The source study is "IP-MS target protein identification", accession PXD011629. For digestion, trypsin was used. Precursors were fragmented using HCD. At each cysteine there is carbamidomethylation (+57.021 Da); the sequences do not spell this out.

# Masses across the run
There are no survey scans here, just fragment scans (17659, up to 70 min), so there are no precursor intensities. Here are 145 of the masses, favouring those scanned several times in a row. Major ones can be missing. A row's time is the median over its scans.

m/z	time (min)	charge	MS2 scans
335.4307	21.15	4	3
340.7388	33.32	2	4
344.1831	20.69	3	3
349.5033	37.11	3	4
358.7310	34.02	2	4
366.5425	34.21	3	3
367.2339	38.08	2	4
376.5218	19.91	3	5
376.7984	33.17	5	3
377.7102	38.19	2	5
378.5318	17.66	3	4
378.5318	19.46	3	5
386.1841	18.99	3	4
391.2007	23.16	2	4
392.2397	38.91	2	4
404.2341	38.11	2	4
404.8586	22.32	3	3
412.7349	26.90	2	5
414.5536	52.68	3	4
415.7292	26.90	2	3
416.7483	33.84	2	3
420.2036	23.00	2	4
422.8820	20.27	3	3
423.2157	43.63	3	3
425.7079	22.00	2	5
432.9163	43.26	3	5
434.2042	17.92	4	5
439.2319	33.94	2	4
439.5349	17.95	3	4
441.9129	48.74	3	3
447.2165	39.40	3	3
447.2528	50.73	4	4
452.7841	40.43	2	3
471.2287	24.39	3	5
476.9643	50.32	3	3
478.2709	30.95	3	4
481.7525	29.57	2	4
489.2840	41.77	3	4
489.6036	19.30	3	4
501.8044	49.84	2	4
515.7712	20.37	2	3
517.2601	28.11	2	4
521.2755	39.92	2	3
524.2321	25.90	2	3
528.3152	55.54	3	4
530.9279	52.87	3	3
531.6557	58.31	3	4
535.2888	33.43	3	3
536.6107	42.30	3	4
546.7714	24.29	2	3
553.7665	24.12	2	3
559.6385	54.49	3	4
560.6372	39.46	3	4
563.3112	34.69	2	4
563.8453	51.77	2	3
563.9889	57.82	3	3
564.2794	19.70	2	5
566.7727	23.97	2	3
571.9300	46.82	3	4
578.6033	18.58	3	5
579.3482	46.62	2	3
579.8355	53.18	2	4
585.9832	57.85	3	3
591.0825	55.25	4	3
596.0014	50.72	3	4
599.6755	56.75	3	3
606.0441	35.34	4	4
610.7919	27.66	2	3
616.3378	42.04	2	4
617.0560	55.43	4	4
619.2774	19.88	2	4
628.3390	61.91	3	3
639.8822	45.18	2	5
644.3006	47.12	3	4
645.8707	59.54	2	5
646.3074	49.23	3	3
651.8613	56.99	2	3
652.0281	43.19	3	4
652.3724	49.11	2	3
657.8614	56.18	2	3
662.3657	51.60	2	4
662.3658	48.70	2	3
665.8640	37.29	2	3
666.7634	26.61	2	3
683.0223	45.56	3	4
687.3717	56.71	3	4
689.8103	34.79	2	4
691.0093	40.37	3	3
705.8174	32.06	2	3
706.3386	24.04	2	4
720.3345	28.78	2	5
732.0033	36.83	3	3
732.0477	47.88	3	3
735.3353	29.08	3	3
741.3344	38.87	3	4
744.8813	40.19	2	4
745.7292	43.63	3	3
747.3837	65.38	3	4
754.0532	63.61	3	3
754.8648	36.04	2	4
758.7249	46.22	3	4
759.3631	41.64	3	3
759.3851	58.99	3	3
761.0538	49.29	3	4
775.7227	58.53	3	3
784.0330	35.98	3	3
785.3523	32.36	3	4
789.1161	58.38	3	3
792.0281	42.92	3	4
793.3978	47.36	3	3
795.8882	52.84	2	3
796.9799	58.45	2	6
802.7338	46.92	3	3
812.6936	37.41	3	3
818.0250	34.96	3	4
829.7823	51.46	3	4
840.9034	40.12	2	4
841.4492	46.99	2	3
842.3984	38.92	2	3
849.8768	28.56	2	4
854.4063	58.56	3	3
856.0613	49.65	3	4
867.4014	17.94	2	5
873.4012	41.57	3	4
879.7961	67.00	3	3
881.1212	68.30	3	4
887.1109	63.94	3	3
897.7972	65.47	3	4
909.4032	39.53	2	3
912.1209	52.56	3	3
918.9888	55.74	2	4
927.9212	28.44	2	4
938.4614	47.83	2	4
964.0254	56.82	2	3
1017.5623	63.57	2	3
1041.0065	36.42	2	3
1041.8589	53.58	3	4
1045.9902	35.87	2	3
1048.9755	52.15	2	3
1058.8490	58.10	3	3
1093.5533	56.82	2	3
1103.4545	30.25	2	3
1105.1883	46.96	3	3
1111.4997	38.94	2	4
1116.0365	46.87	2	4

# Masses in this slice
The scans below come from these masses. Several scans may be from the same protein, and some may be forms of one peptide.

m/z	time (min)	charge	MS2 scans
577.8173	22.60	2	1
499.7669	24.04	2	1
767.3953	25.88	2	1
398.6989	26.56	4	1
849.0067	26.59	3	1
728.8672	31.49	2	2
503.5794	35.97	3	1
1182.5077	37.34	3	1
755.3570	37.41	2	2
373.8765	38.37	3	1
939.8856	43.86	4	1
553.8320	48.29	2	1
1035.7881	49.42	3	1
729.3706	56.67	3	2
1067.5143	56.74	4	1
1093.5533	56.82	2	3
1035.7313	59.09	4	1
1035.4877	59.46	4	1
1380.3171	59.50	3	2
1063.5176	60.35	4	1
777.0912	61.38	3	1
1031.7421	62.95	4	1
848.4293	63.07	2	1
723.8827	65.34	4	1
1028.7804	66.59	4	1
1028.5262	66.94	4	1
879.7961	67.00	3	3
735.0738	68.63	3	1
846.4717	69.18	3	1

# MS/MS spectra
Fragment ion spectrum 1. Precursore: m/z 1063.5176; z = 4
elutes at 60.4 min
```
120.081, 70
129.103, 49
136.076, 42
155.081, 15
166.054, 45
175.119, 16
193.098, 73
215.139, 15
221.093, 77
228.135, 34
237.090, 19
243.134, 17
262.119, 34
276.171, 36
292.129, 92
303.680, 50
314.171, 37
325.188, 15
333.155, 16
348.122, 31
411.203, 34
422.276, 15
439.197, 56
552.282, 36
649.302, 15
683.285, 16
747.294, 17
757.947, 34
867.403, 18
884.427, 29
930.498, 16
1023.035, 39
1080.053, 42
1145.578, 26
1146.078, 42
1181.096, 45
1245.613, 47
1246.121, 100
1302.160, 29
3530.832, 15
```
Match: GYAFINFASFDASDAAIEAMNGQYLCNRPITVSYAFKK - very likely
From: Splicing factor 3B subunit 4 (SF3B4, Q15427, Homo sapiens)
Fragment ions: {"422.276": "y_3", "930.498": "y_15^2", "1023.035": "y_17^2", "1080.053": "y_18^2", "1145.578": "y_19^2", "1181.096": "y_20^2", "1245.613": "y_21^2", "1302.160": "y_22^2", "221.093": "b_2", "292.129": "b_3", "439.197": "b_4", "552.282": "b_5", "884.427": "b_8", "129.103": "y_1-18", "649.302": "b_6-17", "867.403": "b_8-17", "193.098": "a_2", "411.203": "a_4", "215.139": "int(IT)", "228.135": "int(IN)", "243.134": "int(IE)", "262.119": "int(NF)", "276.171": "int(FK)", "314.171": "int(AIE)", "333.155": "int(NFA)", "120.081": "immonium F", "136.076": "immonium Y", "1146.078": "y_19^2 M+1", "1246.121": "y_21^2 M+1"}

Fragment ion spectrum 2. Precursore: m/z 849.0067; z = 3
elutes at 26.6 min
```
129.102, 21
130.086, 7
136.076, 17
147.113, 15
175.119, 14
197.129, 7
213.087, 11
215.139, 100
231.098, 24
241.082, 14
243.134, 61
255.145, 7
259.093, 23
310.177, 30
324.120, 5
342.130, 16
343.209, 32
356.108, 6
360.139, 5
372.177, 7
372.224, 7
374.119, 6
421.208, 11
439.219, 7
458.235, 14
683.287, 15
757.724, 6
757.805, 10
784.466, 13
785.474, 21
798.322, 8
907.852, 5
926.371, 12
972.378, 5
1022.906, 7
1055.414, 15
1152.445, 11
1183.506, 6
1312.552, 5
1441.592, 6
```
Match: LEEETEEDEEEKEQDEDEYK - near certain
From: G patch domain-containing protein 11 (GPATCH11, Q8N954, Homo sapiens)
Fragment ions: {"147.113": "y_1", "310.177": "y_2", "439.219": "y_3", "683.287": "y_5", "798.322": "y_6", "926.371": "y_7", "1055.414": "y_8", "1183.506": "y_9", "1312.552": "y_10", "1441.592": "y_11", "907.852": "y_14^2", "972.378": "y_15^2", "1022.906": "y_16^2", "243.134": "b_2", "372.177": "b_3", "129.102": "y_1-18", "130.086": "y_1-17", "421.208": "y_3-18", "215.139": "a_2", "213.087": "int(ET-18)", "231.098": "int(ET)", "241.082": "int(EE-18)", "259.093": "int(EE)", "342.130": "int(EET-18)", "356.108": "int(EED-18)", "360.139": "int(EET)", "374.119": "int(EED)", "136.076": "immonium Y"}

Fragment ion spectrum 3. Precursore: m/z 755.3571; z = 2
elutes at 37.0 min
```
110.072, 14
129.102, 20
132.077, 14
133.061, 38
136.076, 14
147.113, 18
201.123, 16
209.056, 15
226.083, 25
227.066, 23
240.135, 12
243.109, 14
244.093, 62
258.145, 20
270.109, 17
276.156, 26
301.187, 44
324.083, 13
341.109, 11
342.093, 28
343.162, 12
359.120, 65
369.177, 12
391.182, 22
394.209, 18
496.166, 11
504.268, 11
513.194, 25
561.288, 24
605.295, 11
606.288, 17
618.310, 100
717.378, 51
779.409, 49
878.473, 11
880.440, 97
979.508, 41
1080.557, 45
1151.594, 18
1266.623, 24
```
Match: N[Deamidated]QDATVYVGGLDEK - likely; alternatively NQ[Deamidated]DATVYVGGLDEK - long shot
Localization is not certain.
From: Splicing factor 3B subunit 4 (SF3B4, Q15427, Homo sapiens)
Fragment ions for the leading candidate: {"147.113": "y_1", "276.156": "y_2", "391.182": "y_3", "504.268": "y_4", "561.288": "y_5", "618.310": "y_6", "717.378": "y_7", "880.440": "y_8", "979.508": "y_9", "1080.557": "y_10", "1151.594": "y_11", "1266.623": "y_12", "244.093": "b_2", "359.120": "b_3", "129.102": "y_1-18", "258.145": "y_2-18", "226.083": "b_2-18", "227.066": "b_2-17", "341.109": "b_3-18", "342.093": "b_3-17", "513.194": "b_5-18", "201.123": "int(TV)", "343.162": "int(GGLD)", "136.076": "immonium Y"}

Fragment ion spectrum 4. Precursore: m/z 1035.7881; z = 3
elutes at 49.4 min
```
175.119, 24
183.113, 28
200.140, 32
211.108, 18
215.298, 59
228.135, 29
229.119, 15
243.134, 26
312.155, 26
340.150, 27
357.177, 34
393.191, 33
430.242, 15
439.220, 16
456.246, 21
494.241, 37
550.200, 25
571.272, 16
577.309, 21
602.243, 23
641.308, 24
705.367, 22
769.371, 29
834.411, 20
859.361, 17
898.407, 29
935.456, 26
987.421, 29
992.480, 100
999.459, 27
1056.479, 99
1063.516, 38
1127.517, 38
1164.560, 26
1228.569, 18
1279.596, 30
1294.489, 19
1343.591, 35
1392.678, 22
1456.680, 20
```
Match: QVEVDCQQCM[Oxidation]LEILDTAGTEQFTAM[Oxidation]R - near certain
From: Ras-related protein Rap-1A (RAP1A, P62834, Homo sapiens)
Fragment ions: {"175.119": "y_1", "393.191": "y_3", "494.241": "y_4", "641.308": "y_5", "769.371": "y_6", "898.407": "y_7", "999.459": "y_8", "1056.479": "y_9", "1127.517": "y_10", "1228.569": "y_11", "1343.591": "y_12", "1456.680": "y_13", "228.135": "b_2", "357.177": "b_3", "456.246": "b_4", "571.272": "b_5", "859.361": "b_7", "987.421": "b_8", "1294.489": "b_10", "430.242": "y_4-64", "577.309": "y_5-64", "312.155": "y_5-18^2", "705.367": "y_6-64", "834.411": "y_7-64", "935.456": "y_8-64", "992.480": "y_9-64", "1063.516": "y_10-64", "1164.560": "y_11-64", "1279.596": "y_12-64", "1392.678": "y_13-64", "211.108": "b_2-17", "340.150": "b_3-17", "439.220": "b_4-17", "200.140": "a_2", "229.119": "int(VE)", "243.134": "int(LE)", "550.200": "int(CM[Oxidation]LE)"}

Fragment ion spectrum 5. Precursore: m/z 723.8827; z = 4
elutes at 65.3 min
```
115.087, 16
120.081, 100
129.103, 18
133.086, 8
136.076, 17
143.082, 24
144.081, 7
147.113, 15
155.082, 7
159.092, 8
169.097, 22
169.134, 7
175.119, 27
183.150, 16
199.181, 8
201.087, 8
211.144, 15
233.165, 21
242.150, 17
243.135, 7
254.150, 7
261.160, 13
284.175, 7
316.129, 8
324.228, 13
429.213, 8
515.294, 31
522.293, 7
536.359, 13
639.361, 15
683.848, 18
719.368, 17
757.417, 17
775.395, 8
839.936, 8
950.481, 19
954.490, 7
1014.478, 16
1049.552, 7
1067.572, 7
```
Match: VSEPLLWELFLQAGPVVNTHM[Oxidation]PKDR - very likely
From: Splicing factor 3B subunit 4 (SF3B4, Q15427, Homo sapiens)
Fragment ions: {"175.119": "y_1", "515.294": "y_4", "1014.478": "y_8", "683.848": "y_12^2", "719.368": "y_13^2", "839.936": "y_15^2", "639.361": "b_6", "954.490": "b_8", "1067.572": "b_9", "950.481": "y_8-64", "169.097": "b_2-18", "1049.552": "b_9-18", "155.082": "int(GP)", "183.150": "int(PL-28)", "211.144": "int(PL)", "233.165": "int(LF-28)", "242.150": "int(LQ)", "243.135": "int(EL)", "254.150": "int(GPV)", "261.160": "int(LF)", "316.129": "int(WE)", "324.228": "int(PLL)", "429.213": "int(LWE)", "120.081": "immonium F", "159.092": "immonium W"}

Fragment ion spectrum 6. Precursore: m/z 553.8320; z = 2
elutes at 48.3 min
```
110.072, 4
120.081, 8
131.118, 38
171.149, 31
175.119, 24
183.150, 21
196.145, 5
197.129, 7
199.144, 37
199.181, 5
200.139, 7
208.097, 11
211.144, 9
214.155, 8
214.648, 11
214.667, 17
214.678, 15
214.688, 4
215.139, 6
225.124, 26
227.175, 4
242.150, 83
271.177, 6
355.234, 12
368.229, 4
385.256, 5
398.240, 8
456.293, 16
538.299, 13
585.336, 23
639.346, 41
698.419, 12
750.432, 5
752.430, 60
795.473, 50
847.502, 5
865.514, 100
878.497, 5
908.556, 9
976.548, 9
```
Match: LQILTSYLR - near certain
From: G patch domain-containing protein 11 (GPATCH11, Q8N954, Homo sapiens)
Fragment ions: {"175.119": "y_1", "538.299": "y_4", "639.346": "y_5", "752.430": "y_6", "865.514": "y_7", "242.150": "b_2", "355.234": "b_3", "271.177": "y_2-17", "847.502": "y_7-18", "976.548": "y_8-17", "225.124": "b_2-17", "214.155": "a_2", "197.129": "int(LT-18)", "199.181": "int(IL-28)", "215.139": "int(LT)", "227.175": "int(IL)"}
Probably co-isolated: VVLPIEAPIR (2+), giving b_2 199.144, y_3 385.256, y_4 456.293, y_5 585.336, y_6 698.419, y_7 795.473, y_8 908.556

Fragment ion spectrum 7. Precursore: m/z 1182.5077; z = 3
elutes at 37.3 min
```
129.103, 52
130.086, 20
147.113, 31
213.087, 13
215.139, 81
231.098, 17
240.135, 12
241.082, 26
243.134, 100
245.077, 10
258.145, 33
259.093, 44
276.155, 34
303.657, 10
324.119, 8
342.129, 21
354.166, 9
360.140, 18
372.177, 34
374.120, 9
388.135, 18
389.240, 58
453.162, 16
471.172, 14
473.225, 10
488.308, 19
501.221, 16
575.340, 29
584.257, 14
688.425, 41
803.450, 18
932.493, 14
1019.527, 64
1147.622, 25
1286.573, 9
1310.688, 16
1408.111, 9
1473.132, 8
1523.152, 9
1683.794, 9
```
Relative to scan 2, this peptide measures about 1000.50 Da heavier. Shared peaks include scan 2's b_2, b_3 and y_1. Shifted by that mass, divided by the ion's charge: scan 2's y_2 to 1310.688 (y_11 here), y_5 to 1683.794 (y_14 here), y_14^2 to 1408.111 (y_23^2 here), y_16^2 to 1523.152 (y_25^2 here).
Match: LEEETEEDEEEKEQDEDEYKSEDLSVLEK - near certain
From: G patch domain-containing protein 11 (GPATCH11, Q8N954, Homo sapiens)
Fragment ions: {"147.113": "y_1", "276.155": "y_2", "389.240": "y_3", "488.308": "y_4", "575.340": "y_5", "688.425": "y_6", "803.450": "y_7", "932.493": "y_8", "1019.527": "y_9", "1147.622": "y_10", "1310.688": "y_11", "1683.794": "y_14", "1408.111": "y_23^2", "1523.152": "y_25^2", "243.134": "b_2", "372.177": "b_3", "501.221": "b_4", "129.103": "y_1-18", "130.086": "y_1-17", "258.145": "y_2-18", "354.166": "b_3-18", "584.257": "b_5-18", "215.139": "a_2", "473.225": "a_4", "213.087": "int(ET-18)", "231.098": "int(ET)", "241.082": "int(EE-18)", "245.077": "int(ED)", "259.093": "int(EE)", "342.129": "int(EET-18)", "360.140": "int(EET)", "374.120": "int(EED)", "388.135": "int(EEE)"}

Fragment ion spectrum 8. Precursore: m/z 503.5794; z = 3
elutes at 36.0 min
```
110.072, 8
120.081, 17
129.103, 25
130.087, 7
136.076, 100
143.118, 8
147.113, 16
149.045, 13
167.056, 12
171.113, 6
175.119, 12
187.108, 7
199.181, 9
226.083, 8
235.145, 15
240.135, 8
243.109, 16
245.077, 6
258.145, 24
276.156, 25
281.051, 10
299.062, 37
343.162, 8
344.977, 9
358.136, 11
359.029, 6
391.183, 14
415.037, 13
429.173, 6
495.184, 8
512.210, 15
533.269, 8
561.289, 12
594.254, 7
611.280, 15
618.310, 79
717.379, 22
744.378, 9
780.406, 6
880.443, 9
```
Match: NQDATVYVGGLDEK - near certain
From: Splicing factor 3B subunit 4 (SF3B4, Q15427, Homo sapiens)
Fragment ions: {"147.113": "y_1", "276.156": "y_2", "391.183": "y_3", "561.289": "y_5", "618.310": "y_6", "717.379": "y_7", "880.443": "y_8", "243.109": "b_2", "358.136": "b_3", "429.173": "b_4", "129.103": "y_1-18", "130.087": "y_1-17", "258.145": "y_2-18", "226.083": "b_2-17", "512.210": "b_5-18", "611.280": "b_6-18", "143.118": "int(GL-28)", "171.113": "int(GL)", "245.077": "int(DE)", "343.162": "int(GGLD)", "136.076": "immonium Y"}

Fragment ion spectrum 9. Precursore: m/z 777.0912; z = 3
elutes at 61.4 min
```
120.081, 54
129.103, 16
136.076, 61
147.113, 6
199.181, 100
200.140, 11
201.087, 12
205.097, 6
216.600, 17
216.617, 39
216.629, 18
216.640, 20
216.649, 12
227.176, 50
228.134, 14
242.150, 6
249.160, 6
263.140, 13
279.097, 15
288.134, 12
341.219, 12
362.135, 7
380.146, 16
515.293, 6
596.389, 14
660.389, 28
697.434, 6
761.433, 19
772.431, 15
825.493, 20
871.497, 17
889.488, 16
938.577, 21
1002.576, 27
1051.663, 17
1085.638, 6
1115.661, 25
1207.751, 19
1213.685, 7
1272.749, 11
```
Match: LLYDTFSAFGVILQTPKIM[Oxidation]R - very likely
From: Splicing factor 3B subunit 4 (SF3B4, Q15427, Homo sapiens)
Fragment ions: {"660.389": "y_5", "761.433": "y_6", "889.488": "y_7", "1002.576": "y_8", "1115.661": "y_9", "227.176": "b_2", "596.389": "y_5-64", "697.434": "y_6-64", "825.493": "y_7-64", "938.577": "y_8-64", "1051.663": "y_9-64", "1207.751": "y_11-64", "199.181": "a_2", "205.097": "int(FG)", "242.150": "int(LQ)", "279.097": "int(YD)", "362.135": "int(YDT-18)", "380.146": "int(YDT)", "120.081": "immonium F", "136.076": "immonium Y"}

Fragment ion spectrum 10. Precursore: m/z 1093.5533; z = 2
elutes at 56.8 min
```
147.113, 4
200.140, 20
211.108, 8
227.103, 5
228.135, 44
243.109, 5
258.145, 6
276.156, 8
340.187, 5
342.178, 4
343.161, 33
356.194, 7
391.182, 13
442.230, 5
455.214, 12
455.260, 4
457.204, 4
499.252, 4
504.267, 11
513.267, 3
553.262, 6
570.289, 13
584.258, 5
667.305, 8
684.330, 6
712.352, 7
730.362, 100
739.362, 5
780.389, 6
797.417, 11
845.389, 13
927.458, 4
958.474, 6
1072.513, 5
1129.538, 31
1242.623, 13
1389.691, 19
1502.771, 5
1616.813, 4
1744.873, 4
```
Match: NLDVGANIFIGNLDPEIDEK - near certain
From: Splicing factor 3B subunit 4 (SF3B4, Q15427, Homo sapiens)
Fragment ions: {"147.113": "y_1", "276.156": "y_2", "391.182": "y_3", "504.267": "y_4", "730.362": "y_6", "845.389": "y_7", "958.474": "y_8", "1072.513": "y_9", "1129.538": "y_10", "1242.623": "y_11", "1389.691": "y_12", "1502.771": "y_13", "1616.813": "y_14", "1744.873": "y_16", "228.135": "b_2", "343.161": "b_3", "442.230": "b_4", "499.252": "b_5", "570.289": "b_6", "684.330": "b_7", "797.417": "b_8", "258.145": "y_2-18", "712.352": "y_6-18", "211.108": "b_2-17", "553.262": "b_6-17", "667.305": "b_7-17", "780.389": "b_8-17", "927.458": "b_9-17", "200.140": "a_2", "227.103": "int(PE)", "243.109": "int(GAN)", "340.187": "int(PEI)", "342.178": "int(VGAN)", "356.194": "int(GANI)", "455.214": "int(LDPE)", "584.258": "int(PEIDE)"}

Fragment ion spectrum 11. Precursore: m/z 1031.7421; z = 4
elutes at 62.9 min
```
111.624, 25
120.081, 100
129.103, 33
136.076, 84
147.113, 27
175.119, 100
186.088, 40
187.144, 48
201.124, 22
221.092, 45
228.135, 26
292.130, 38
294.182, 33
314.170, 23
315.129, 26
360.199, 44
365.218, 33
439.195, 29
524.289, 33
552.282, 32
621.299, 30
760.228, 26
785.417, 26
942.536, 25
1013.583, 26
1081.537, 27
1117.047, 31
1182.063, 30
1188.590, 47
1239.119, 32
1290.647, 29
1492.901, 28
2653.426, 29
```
Match: GYAFINFASFDASDAAIEAMNGQYLCNRPITVSYAFK at M+1 - very likely
From: Splicing factor 3B subunit 4 (SF3B4, Q15427, Homo sapiens)
Fragment ions: {"147.113": "y_1", "294.182": "y_2", "365.218": "y_3", "1081.537": "y_18^2", "1117.047": "y_19^2", "221.092": "b_2", "292.130": "b_3", "439.195": "b_4", "552.282": "b_5", "129.103": "y_1-18", "524.289": "a_5", "314.170": "int(AIE)", "120.081": "immonium F", "136.076": "immonium Y"}

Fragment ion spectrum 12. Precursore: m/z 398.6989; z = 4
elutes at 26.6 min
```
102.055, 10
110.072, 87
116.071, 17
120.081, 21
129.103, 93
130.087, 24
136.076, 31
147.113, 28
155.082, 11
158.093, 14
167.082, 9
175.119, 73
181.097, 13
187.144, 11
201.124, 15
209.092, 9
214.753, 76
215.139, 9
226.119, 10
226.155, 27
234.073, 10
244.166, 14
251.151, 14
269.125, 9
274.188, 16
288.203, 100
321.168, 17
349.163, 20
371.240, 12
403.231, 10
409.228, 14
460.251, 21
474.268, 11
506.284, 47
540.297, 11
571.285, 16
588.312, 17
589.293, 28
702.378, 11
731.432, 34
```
Match: NKQDEM[Oxidation]KLEGDLR - near certain
From: G patch domain-containing protein 11 (GPATCH11, Q8N954, Homo sapiens)
Fragment ions: {"175.119": "y_1", "288.203": "y_2", "403.231": "y_3", "460.251": "y_4", "589.293": "y_5", "702.378": "y_6", "158.093": "y_1-17", "571.285": "y_5-18", "226.119": "b_2-17", "102.055": "immonium E"}

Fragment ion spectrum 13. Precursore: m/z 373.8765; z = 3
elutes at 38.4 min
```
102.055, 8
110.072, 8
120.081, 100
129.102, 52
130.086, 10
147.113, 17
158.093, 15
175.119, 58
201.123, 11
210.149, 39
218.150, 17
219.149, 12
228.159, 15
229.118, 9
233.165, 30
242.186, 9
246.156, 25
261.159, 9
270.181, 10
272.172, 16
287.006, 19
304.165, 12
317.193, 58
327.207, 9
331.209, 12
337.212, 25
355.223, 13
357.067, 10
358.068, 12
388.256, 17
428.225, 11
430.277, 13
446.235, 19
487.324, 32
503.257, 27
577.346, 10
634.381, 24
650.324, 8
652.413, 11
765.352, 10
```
Match: LKIDFGEAAR - near certain
From: Guanine nucleotide-binding protein G(i) subunit alpha-3 (GNAI3, P08754, Homo sapiens)
Fragment ions: {"175.119": "y_1", "246.156": "y_2", "317.193": "y_3", "446.235": "y_4", "503.257": "y_5", "650.324": "y_6", "765.352": "y_7", "242.186": "b_2", "158.093": "y_1-17", "428.225": "y_4-18", "201.123": "int(ID-28)", "229.118": "int(ID)", "102.055": "immonium E", "120.081": "immonium F"}

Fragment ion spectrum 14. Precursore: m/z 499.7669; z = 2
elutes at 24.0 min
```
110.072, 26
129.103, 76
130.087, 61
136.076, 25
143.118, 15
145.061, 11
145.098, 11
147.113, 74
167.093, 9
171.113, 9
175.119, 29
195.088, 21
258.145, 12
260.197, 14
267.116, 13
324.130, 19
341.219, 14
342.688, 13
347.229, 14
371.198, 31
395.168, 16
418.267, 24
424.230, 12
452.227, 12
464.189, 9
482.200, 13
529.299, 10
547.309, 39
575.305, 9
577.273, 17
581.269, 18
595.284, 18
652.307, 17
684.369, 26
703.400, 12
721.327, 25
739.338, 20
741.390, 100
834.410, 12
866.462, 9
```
Match: SGIGHEASLK - near certain
From: G patch domain-containing protein 11 (GPATCH11, Q8N954, Homo sapiens)
Fragment ions: {"147.113": "y_1", "260.197": "y_2", "347.229": "y_3", "418.267": "y_4", "547.309": "y_5", "684.369": "y_6", "342.688": "y_6^2", "741.390": "y_7", "371.198": "y_7^2", "145.061": "b_2", "258.145": "b_3", "452.227": "b_5", "581.269": "b_6", "652.307": "b_7", "739.338": "b_8", "129.103": "y_1-18", "130.087": "y_1-17", "529.299": "y_5-18", "721.327": "b_8-18", "834.410": "b_9-18", "424.230": "a_5", "143.118": "int(GI-28)", "167.093": "int(GH-28)", "171.113": "int(GI)", "195.088": "int(GH)", "324.130": "int(GHE)", "395.168": "int(GHEA)", "110.072": "immonium H"}

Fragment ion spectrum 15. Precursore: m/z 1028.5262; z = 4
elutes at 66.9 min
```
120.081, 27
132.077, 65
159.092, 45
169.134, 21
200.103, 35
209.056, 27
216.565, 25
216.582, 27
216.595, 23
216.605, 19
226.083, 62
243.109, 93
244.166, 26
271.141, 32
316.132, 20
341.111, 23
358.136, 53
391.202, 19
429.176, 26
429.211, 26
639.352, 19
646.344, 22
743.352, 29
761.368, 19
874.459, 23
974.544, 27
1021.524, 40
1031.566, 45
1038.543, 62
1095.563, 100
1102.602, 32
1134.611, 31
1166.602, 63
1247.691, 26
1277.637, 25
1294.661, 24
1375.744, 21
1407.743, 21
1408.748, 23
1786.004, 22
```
Compared with scan 8, the neutral mass is about 2602.36 Da heavier. The peaks in common include that scan's b_2, b_3 and b_4.
Match: NQDATVYVGGLDEKVSEPLLWELFLQAGPVVNTHM[Oxidation]PK - very likely
From: Splicing factor 3B subunit 4 (SF3B4, Q15427, Homo sapiens)
Fragment ions: {"244.166": "y_2", "391.202": "y_3", "743.352": "y_6", "1038.543": "y_9", "1095.563": "y_10", "1166.602": "y_11", "1294.661": "y_12", "1407.743": "y_13", "874.459": "y_23^3", "243.109": "b_2", "358.136": "b_3", "429.176": "b_4", "974.544": "y_9-64", "1021.524": "y_9-17", "1031.566": "y_10-64", "1102.602": "y_11-64", "1277.637": "y_12-17", "226.083": "b_2-17", "341.111": "b_3-17", "200.103": "int(QA)", "316.132": "int(WE)", "429.211": "int(LWE)", "639.352": "int(PLLWE)", "120.081": "immonium F", "159.092": "immonium W", "1408.748": "y_13 M+1"}

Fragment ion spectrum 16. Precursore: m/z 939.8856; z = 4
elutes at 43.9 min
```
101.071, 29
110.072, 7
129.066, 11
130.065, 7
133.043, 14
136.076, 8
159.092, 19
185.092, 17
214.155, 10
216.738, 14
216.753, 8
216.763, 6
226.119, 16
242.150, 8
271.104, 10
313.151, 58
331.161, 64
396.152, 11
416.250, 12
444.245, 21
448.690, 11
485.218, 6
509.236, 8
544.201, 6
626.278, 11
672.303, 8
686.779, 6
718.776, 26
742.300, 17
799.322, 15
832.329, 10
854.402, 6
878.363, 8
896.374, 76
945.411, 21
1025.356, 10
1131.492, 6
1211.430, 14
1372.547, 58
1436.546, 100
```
Match: EEHLYCIWCGTAYEDKEDLSSNCPGPTSADHD - very likely
From: G patch domain-containing protein 11 (GPATCH11, Q8N954, Homo sapiens)
Fragment ions: {"271.104": "y_2", "544.201": "y_5", "742.300": "y_7", "799.322": "y_8", "896.374": "y_9", "448.690": "y_9^2", "396.152": "b_3", "509.236": "b_4", "672.303": "b_5", "832.329": "b_6", "945.411": "b_7", "1131.492": "b_8", "878.363": "y_9-18", "110.072": "immonium H", "133.043": "immonium C(cam)", "136.076": "immonium Y", "159.092": "immonium W"}

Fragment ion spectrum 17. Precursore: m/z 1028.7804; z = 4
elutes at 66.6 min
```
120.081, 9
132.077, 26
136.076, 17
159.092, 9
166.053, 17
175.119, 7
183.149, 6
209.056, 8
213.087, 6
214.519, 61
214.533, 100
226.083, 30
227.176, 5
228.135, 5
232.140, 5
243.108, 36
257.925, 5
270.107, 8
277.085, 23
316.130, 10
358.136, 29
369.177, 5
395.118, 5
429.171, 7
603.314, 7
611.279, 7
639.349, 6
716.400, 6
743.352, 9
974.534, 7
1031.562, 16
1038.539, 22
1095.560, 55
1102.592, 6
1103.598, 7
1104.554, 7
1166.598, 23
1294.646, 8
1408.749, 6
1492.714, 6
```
Match: NQDATVYVGGLDEKVSEPLLWELFLQAGPVVNTHM[Oxidation]PK at M+1 - toss-up
From: Splicing factor 3B subunit 4 (SF3B4, Q15427, Homo sapiens), if the peptide is right
Fragment ions: {"743.352": "y_6", "1038.539": "y_9", "1095.560": "y_10", "1166.598": "y_11", "1294.646": "y_12", "243.108": "b_2", "358.136": "b_3", "429.171": "b_4", "1031.562": "y_10-64", "1102.592": "y_11-64", "226.083": "b_2-17", "611.279": "b_6-18", "227.176": "int(LL)", "228.135": "int(GGL)", "316.130": "int(WE)", "639.349": "int(PLLWE)", "120.081": "immonium F", "136.076": "immonium Y", "159.092": "immonium W", "1103.598": "y_11-64 M+1"}

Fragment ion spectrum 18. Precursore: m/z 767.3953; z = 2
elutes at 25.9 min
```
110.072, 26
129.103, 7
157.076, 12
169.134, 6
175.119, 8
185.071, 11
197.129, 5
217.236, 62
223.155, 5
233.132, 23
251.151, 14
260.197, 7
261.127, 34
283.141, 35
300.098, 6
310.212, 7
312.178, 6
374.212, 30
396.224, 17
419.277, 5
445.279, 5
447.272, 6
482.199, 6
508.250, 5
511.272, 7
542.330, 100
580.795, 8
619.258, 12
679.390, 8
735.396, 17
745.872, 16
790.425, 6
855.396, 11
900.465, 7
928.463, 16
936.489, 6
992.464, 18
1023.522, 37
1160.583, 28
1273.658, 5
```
Match: M[Oxidation]LLHSEQHPGQLK - near certain
From: Pyrroline-5-carboxylate reductase 1, mitochondrial (PYCR1, P32322, Homo sapiens)
Fragment ions: {"260.197": "y_2", "445.279": "y_4", "542.330": "y_5", "679.390": "y_6", "936.489": "y_8", "1023.522": "y_9", "1160.583": "y_10", "580.795": "y_10^2", "1273.658": "y_11", "261.127": "b_2", "374.212": "b_3", "511.272": "b_4", "855.396": "b_7", "992.464": "b_8", "129.103": "y_1-18", "790.425": "y_7-17", "197.129": "b_2-64", "310.212": "b_3-64", "447.272": "b_4-64", "928.463": "b_8-64", "233.132": "a_2", "735.396": "precursor-64^2", "223.155": "int(LH-28)", "251.151": "int(LH)", "283.141": "int(PGQ)", "396.224": "int(PGQL)", "482.199": "int(HSEQ)", "110.072": "immonium H"}

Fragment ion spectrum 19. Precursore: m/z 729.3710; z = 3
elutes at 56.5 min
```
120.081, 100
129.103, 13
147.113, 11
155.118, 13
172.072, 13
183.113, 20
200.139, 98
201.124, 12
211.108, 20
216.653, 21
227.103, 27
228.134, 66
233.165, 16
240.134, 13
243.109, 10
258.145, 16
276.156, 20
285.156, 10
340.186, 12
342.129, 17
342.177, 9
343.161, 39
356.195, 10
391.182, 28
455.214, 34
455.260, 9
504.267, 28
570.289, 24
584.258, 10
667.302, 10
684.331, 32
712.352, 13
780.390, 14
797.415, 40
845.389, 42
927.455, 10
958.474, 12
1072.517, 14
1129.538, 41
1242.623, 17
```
The same neutral mass as scan 10, in a different charge state and at about the same time. Recurring here: that scan's y_2, y_3, y_4, y_7, y_8, y_9, y_10 and y_11.
Match: NLDVGANIFIGNLDPEIDEK - near certain
From: Splicing factor 3B subunit 4 (SF3B4, Q15427, Homo sapiens)
Fragment ions: {"147.113": "y_1", "276.156": "y_2", "391.182": "y_3", "504.267": "y_4", "845.389": "y_7", "958.474": "y_8", "1072.517": "y_9", "1129.538": "y_10", "1242.623": "y_11", "228.134": "b_2", "343.161": "b_3", "570.289": "b_6", "684.331": "b_7", "797.415": "b_8", "129.103": "y_1-18", "258.145": "y_2-18", "712.352": "y_6-18", "211.108": "b_2-17", "667.302": "b_7-17", "780.390": "b_8-17", "927.455": "b_9-17", "200.139": "a_2", "172.072": "int(GN)", "227.103": "int(PE)", "243.109": "int(GAN)", "285.156": "int(IGN)", "340.186": "int(PEI)", "342.129": "int(DPE)", "342.177": "int(VGAN)", "356.195": "int(GANI)", "455.214": "int(LDPE)", "584.258": "int(PEIDE)", "120.081": "immonium F"}

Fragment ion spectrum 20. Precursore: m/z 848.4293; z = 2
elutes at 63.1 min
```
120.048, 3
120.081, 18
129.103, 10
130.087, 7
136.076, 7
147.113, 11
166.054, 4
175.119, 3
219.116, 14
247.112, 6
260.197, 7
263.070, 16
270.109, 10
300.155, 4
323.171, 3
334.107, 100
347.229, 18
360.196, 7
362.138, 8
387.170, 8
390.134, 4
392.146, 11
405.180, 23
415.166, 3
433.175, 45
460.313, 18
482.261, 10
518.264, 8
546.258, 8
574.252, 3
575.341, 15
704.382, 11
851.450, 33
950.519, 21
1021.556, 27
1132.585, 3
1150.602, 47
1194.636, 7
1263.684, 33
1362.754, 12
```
Match: ADM[Oxidation]VIEAVFEDLSLK - near certain
From: Trifunctional enzyme subunit alpha, mitochondrial (HADHA, P40939, Homo sapiens)
Fragment ions: {"147.113": "y_1", "260.197": "y_2", "347.229": "y_3", "460.313": "y_4", "575.341": "y_5", "704.382": "y_6", "851.450": "y_7", "950.519": "y_8", "1021.556": "y_9", "1150.602": "y_10", "1263.684": "y_11", "1362.754": "y_12", "334.107": "b_3", "433.175": "b_4", "546.258": "b_5", "129.103": "y_1-18", "130.087": "y_1-17", "1132.585": "y_10-18", "270.109": "b_3-64", "415.166": "b_4-18", "482.261": "b_5-64", "405.180": "a_4", "518.264": "a_5", "219.116": "int(M[Oxidation]V-28)", "247.112": "int(M[Oxidation]V)", "263.070": "int(DM[Oxidation])", "300.155": "int(EAV)", "360.196": "int(M[Oxidation]VI)", "362.138": "int(DM[Oxidation]V)", "392.146": "int(FED)", "120.081": "immonium F"}

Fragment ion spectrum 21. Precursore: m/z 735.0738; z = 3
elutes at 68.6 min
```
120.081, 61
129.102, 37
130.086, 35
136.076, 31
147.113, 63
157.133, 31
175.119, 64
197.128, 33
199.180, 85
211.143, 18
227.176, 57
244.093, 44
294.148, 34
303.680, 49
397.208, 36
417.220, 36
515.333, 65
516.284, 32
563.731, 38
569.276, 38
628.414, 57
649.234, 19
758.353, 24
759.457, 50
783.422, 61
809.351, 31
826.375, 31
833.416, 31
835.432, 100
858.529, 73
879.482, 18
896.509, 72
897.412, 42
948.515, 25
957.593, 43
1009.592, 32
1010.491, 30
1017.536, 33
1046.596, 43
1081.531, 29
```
Match: LILNEAELLLALAQEFQM[Oxidation]K - near certain
From: Protein O-linked-mannose beta-1,4-N-acetylglucosaminyltransferase 2 (POMGNT2, Q8NAT1, Homo sapiens)
Fragment ions: {"147.113": "y_1", "294.148": "y_2", "569.276": "y_4", "826.375": "y_6", "897.412": "y_7", "1010.491": "y_8", "1081.531": "y_9", "227.176": "b_2", "783.422": "b_7", "896.509": "b_8", "1009.592": "b_9", "129.102": "y_1-18", "130.086": "y_1-17", "809.351": "y_6-17", "833.416": "y_7-64", "1017.536": "y_9-64", "879.482": "b_8-17", "199.180": "a_2", "244.093": "int(NE)", "120.081": "immonium F"}

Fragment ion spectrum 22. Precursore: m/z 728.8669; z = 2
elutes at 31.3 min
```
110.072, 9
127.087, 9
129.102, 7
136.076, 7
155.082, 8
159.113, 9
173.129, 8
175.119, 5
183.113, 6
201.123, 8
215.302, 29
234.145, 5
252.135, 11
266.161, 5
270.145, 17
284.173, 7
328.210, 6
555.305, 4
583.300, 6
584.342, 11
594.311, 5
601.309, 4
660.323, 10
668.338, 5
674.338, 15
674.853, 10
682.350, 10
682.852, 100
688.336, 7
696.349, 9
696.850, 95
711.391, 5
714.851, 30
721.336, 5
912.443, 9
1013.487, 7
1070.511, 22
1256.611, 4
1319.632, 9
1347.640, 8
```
Match: VTSVGTGNFSSSVSK - very likely
From: Ligand-dependent nuclear receptor-interacting factor 1 (LRIF1, Q5T3J3, Homo sapiens)
Fragment ions: {"234.145": "y_2", "594.311": "y_6", "912.443": "y_9", "1013.487": "y_10", "1070.511": "y_11", "1256.611": "y_13", "201.123": "b_2", "129.102": "y_1-18", "183.113": "b_2-18", "270.145": "b_3-18", "173.129": "a_2"}

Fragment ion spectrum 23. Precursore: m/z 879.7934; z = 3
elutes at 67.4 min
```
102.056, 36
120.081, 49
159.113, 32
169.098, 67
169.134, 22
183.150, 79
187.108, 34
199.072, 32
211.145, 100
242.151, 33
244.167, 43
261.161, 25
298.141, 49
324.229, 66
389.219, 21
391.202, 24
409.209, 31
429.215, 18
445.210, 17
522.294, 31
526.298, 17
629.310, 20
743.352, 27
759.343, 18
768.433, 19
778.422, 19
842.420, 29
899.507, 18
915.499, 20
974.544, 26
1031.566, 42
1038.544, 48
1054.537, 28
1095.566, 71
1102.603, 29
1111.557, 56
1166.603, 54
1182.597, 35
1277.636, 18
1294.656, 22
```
Match: VSEPLLW[Oxidation]ELFLQAGPVVNTHM[Oxidation]PK - long shot
From: Splicing factor 3B subunit 4 (SF3B4, Q15427, Homo sapiens), if the peptide is right
Fragment ions: {"244.167": "y_2", "391.202": "y_3", "629.310": "y_5", "743.352": "y_6", "842.420": "y_7", "1038.544": "y_9", "1095.566": "y_10", "1166.603": "y_11", "1294.656": "y_12", "187.108": "b_2", "778.422": "y_7-64", "974.544": "y_9-64", "1031.566": "y_10-64", "1102.603": "y_11-64", "1277.636": "y_12-17", "169.098": "b_2-18", "298.141": "b_3-18", "159.113": "a_2", "183.150": "int(PL-28)", "211.145": "int(PL)", "242.151": "int(LQ)", "261.161": "int(LF)", "324.229": "int(PLL)", "389.219": "int(FLQ)", "445.210": "int(LW[Oxidation]E)", "768.433": "int(PLLW[Oxidation]EL)", "102.056": "immonium E", "120.081": "immonium F"}

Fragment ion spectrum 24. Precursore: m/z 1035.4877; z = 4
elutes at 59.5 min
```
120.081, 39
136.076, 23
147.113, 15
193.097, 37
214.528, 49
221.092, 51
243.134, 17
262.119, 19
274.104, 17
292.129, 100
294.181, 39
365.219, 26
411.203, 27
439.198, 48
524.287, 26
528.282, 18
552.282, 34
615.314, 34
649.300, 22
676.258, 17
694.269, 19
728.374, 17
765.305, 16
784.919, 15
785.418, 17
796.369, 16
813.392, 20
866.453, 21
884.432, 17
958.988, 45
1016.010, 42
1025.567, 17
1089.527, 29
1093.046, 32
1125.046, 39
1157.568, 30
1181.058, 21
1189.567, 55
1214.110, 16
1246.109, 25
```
Relative to scan 1, this peptide measures about 112.12 Da lighter. Recurring here: that scan's b_2, b_3, b_4, b_5 and b_8. Moved by the same mass, divided by the ion's charge: scan 1's y_19^2 to 1089.527 (y_18^2 here), y_20^2 to 1125.046 (y_19^2 here), y_21^2 to 1189.567 (y_20^2 here), y_22^2 to 1246.109 (y_21^2 here).
Match: GYAFINFASFDASDAAIEAM[Oxidation]NGQYLCNRPITVSYAFK - near certain
From: Splicing factor 3B subunit 4 (SF3B4, Q15427, Homo sapiens)
Fragment ions: {"147.113": "y_1", "294.181": "y_2", "365.219": "y_3", "528.282": "y_4", "615.314": "y_5", "1025.567": "y_9", "728.374": "y_12^2", "784.919": "y_13^2", "866.453": "y_14^2", "958.988": "y_16^2", "1016.010": "y_17^2", "1089.527": "y_18^2", "1125.046": "y_19^2", "1189.567": "y_20^2", "1246.109": "y_21^2", "221.092": "b_2", "292.129": "b_3", "439.198": "b_4", "552.282": "b_5", "813.392": "b_7", "884.432": "b_8", "1093.046": "y_19-64^2", "1157.568": "y_20-64^2", "1181.058": "y_20-17^2", "1214.110": "y_21-64^2", "649.300": "b_6-17", "796.369": "b_7-17", "193.097": "a_2", "411.203": "a_4", "524.287": "a_5", "243.134": "int(IE)", "262.119": "int(NF)", "274.104": "int(DAS)", "120.081": "immonium F", "136.076": "immonium Y", "785.418": "y_13^2 M+1"}

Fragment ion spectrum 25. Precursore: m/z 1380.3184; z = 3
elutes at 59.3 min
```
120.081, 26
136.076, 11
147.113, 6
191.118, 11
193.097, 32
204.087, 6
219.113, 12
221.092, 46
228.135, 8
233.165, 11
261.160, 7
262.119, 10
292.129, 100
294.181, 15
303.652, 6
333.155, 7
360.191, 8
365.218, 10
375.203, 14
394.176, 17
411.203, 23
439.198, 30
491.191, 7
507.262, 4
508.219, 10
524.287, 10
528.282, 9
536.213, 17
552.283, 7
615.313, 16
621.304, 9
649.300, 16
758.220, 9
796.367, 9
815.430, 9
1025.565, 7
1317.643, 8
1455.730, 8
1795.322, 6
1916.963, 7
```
Same neutral mass as scan 24, in a different charge state and at about the same time. Shared peaks include scan 24's b_4, b_5, y_1, y_2, y_3, y_4, y_5 and y_9.
Match: GYAFINFASFDASDAAIEAM[Oxidation]NGQYLCNRPITVSYAFK - very likely
From: Splicing factor 3B subunit 4 (SF3B4, Q15427, Homo sapiens)
Fragment ions: {"147.113": "y_1", "294.181": "y_2", "365.218": "y_3", "528.282": "y_4", "615.313": "y_5", "815.430": "y_7", "1025.565": "y_9", "1455.730": "y_12", "1916.963": "y_16", "221.092": "b_2", "292.129": "b_3", "439.198": "b_4", "552.283": "b_5", "649.300": "b_6-17", "796.367": "b_7-17", "193.097": "a_2", "411.203": "a_4", "524.287": "a_5", "191.118": "int(AF-28)", "219.113": "int(AF)", "228.135": "int(IN)", "233.165": "int(FI-28)", "261.160": "int(FI)", "262.119": "int(NF)", "333.155": "int(NFA)", "375.203": "int(FIN)", "120.081": "immonium F", "136.076": "immonium Y"}

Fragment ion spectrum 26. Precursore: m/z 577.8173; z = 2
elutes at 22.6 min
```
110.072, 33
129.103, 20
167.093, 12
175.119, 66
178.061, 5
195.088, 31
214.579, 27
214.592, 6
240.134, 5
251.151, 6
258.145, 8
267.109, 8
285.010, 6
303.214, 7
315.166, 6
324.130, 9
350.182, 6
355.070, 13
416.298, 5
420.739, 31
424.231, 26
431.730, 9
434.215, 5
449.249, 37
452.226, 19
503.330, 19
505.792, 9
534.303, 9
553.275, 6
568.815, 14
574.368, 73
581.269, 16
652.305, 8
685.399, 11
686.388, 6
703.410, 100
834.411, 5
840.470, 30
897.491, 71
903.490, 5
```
Compared with scan 14, this peptide measures about 156.10 Da heavier. Shared peaks include scan 14's b_3, b_5, b_6 and b_7. Moved by the same mass: scan 14's y_1 to 303.214 (y_2 here), y_2 to 416.298 (y_3 here), y_3 to 503.330 (y_4 here), y_4 to 574.368 (y_5 here), y_5 to 703.410 (y_6 here).
Match: SGIGHEASLKR - near certain
From: G patch domain-containing protein 11 (GPATCH11, Q8N954, Homo sapiens)
Fragment ions: {"175.119": "y_1", "303.214": "y_2", "416.298": "y_3", "503.330": "y_4", "574.368": "y_5", "703.410": "y_6", "840.470": "y_7", "420.739": "y_7^2", "897.491": "y_8", "449.249": "y_8^2", "505.792": "y_9^2", "534.303": "y_10^2", "258.145": "b_3", "315.166": "b_4", "452.226": "b_5", "581.269": "b_6", "652.305": "b_7", "685.399": "y_6-18", "686.388": "y_6-17", "240.134": "b_3-18", "434.215": "b_5-18", "834.411": "b_9-18", "424.231": "a_5", "553.275": "a_6", "568.815": "precursor-18^2", "167.093": "int(GH-28)", "195.088": "int(GH)", "267.109": "int(HE)", "324.130": "int(GHE)", "110.072": "immonium H"}

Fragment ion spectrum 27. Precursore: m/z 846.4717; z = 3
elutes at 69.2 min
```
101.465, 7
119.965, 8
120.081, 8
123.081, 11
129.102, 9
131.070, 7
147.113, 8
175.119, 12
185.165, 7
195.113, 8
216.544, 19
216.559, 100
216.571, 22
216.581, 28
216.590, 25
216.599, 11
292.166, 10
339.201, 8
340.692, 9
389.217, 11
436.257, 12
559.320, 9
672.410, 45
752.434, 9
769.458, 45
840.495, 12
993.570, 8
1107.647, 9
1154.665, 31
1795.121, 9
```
Match: no peptide assigned

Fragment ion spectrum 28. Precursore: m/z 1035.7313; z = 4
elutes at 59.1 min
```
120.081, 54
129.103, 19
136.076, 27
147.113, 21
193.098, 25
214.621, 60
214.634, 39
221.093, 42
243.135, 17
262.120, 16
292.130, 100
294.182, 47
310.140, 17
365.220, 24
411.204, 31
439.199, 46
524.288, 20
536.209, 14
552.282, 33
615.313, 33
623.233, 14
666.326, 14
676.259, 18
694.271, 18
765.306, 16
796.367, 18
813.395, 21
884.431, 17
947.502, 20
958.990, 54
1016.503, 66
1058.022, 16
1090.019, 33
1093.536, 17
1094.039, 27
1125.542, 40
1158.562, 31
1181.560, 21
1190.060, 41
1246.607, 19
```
Relative to scan 25, this peptide measures about 0.96 Da heavier. Shared peaks include scan 25's b_2, b_3, b_4, b_5, y_1, y_2, y_3 and y_5.
Match: GYAFINFASFDASDAAIEAM[Oxidation]N[Deamidated]GQYLCNRPITVSYAFK - very likely
From: Splicing factor 3B subunit 4 (SF3B4, Q15427, Homo sapiens)
Fragment ions: {"147.113": "y_1", "294.182": "y_2", "365.220": "y_3", "615.313": "y_5", "958.990": "y_16^2", "1016.503": "y_17^2", "1090.019": "y_18^2", "1125.542": "y_19^2", "1190.060": "y_20^2", "1246.607": "y_21^2", "221.093": "b_2", "292.130": "b_3", "439.199": "b_4", "552.282": "b_5", "666.326": "b_6", "813.395": "b_7", "884.431": "b_8", "129.103": "y_1-18", "1058.022": "y_18-64^2", "1093.536": "y_19-64^2", "796.367": "b_7-17", "193.098": "a_2", "411.204": "a_4", "524.288": "a_5", "243.135": "int(IE)", "262.120": "int(NF)", "120.081": "immonium F", "136.076": "immonium Y", "1094.039": "y_19-64^2 M+1"}

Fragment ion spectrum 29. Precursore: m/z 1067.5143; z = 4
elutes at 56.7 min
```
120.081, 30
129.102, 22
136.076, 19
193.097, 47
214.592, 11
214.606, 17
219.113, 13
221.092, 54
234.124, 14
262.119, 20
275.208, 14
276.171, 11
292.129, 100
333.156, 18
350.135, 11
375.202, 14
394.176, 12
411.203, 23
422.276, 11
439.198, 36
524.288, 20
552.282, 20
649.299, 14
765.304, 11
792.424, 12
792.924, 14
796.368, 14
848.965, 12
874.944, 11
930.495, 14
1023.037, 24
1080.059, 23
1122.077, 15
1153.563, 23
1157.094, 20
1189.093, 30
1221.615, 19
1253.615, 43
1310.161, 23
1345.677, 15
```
Relative to scan 1, the neutral mass is about 15.99 Da heavier. The peaks in common include scan 1's b_2, b_3, b_4, b_5, y_3, y_15^2, y_17^2 and y_18^2. Moved by the same mass, divided by the ion's charge: that scan's y_20^2 to 1189.093, y_21^2 to 1253.615, y_22^2 to 1310.161.
Match: GYAFINFASFDASDAAIEAM[Oxidation]NGQYLCNRPITVSYAFKK - very likely
From: Splicing factor 3B subunit 4 (SF3B4, Q15427, Homo sapiens)
Fragment ions: {"275.208": "y_2", "422.276": "y_3", "792.424": "y_13^2", "848.965": "y_14^2", "930.495": "y_15^2", "1023.037": "y_17^2", "1080.059": "y_18^2", "1189.093": "y_20^2", "1253.615": "y_21^2", "1310.161": "y_22^2", "1345.677": "y_23^2", "221.092": "b_2", "292.129": "b_3", "439.198": "b_4", "552.282": "b_5", "129.102": "y_1-18", "1157.094": "y_20-64^2", "1221.615": "y_21-64^2", "649.299": "b_6-17", "796.368": "b_7-17", "193.097": "a_2", "411.203": "a_4", "524.288": "a_5", "219.113": "int(AF)", "234.124": "int(NF-28)", "262.119": "int(NF)", "276.171": "int(FK)", "333.156": "int(NFA)", "350.135": "int(SFD)", "375.202": "int(FIN)", "120.081": "immonium F", "136.076": "immonium Y", "792.924": "y_13^2 M+1"}

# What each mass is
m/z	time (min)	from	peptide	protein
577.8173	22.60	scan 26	SGIGHEASLKR	GPATCH11
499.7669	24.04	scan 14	SGIGHEASLK	GPATCH11
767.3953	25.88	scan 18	M[Oxidation]LLHSEQHPGQLK	PYCR1
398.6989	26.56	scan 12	NKQDEM[Oxidation]KLEGDLR	GPATCH11
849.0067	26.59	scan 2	LEEETEEDEEEKEQDEDEYK	GPATCH11
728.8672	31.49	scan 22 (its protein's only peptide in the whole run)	VTSVGTGNFSSSVSK	LRIF1 (rests on one peptide)
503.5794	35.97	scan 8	NQDATVYVGGLDEK	SF3B4
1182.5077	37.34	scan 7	LEEETEEDEEEKEQDEDEYKSEDLSVLEK	GPATCH11
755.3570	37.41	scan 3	N[Deamidated]QDATVYVGGLDEK (site uncertain)	SF3B4
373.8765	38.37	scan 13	LKIDFGEAAR	GNAI3
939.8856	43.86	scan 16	EEHLYCIWCGTAYEDKEDLSSNCPGPTSADHD	GPATCH11
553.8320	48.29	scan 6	LQILTSYLR	GPATCH11
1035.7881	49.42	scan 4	QVEVDCQQCM[Oxidation]LEILDTAGTEQFTAM[Oxidation]R	RAP1A
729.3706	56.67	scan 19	NLDVGANIFIGNLDPEIDEK	SF3B4
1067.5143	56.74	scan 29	GYAFINFASFDASDAAIEAM[Oxidation]NGQYLCNRPITVSYAFKK	SF3B4
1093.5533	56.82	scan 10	NLDVGANIFIGNLDPEIDEK	SF3B4
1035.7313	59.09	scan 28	GYAFINFASFDASDAAIEAM[Oxidation]N[Deamidated]GQYLCNRPITVSYAFK	SF3B4
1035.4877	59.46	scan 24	GYAFINFASFDASDAAIEAM[Oxidation]NGQYLCNRPITVSYAFK	SF3B4
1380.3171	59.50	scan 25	GYAFINFASFDASDAAIEAM[Oxidation]NGQYLCNRPITVSYAFK	SF3B4
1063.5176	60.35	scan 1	GYAFINFASFDASDAAIEAMNGQYLCNRPITVSYAFKK	SF3B4
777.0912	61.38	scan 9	LLYDTFSAFGVILQTPKIM[Oxidation]R	SF3B4
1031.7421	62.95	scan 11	GYAFINFASFDASDAAIEAMNGQYLCNRPITVSYAFK at M+1	SF3B4
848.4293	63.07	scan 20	ADM[Oxidation]VIEAVFEDLSLK	HADHA
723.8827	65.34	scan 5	VSEPLLWELFLQAGPVVNTHM[Oxidation]PKDR	SF3B4
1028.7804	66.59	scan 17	NQDATVYVGGLDEKVSEPLLWELFLQAGPVVNTHM[Oxidation]PK at M+1 (uncertain)	SF3B4, if the peptide is right
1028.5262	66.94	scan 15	NQDATVYVGGLDEKVSEPLLWELFLQAGPVVNTHM[Oxidation]PK	SF3B4
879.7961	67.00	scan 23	VSEPLLW[Oxidation]ELFLQAGPVVNTHM[Oxidation]PK (only a guess)	SF3B4, if the peptide is right
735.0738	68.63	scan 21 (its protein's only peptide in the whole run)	LILNEAELLLALAQEFQM[Oxidation]K	POMGNT2 (rests on one peptide)
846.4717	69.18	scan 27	unknown	-

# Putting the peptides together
- Scans 1, 3, 5, 8, 9, 10, 11, 15, 19, 24, 25, 28 and 29: 7 peptides of Splicing factor 3B subunit 4 (SF3B4, Q15427, Homo sapiens). These scans cover residues 10-48, 95-134 and 143-180 of its 424 residues. Scans 17 and 23 may belong here too.
- Scans 2, 6, 7, 12, 14, 16 and 26: 7 peptides of G patch domain-containing protein 11 (GPATCH11, Q8N954, Homo sapiens). These scans cover residues 134-144, 177-189 and 216-285 of its 285 residues.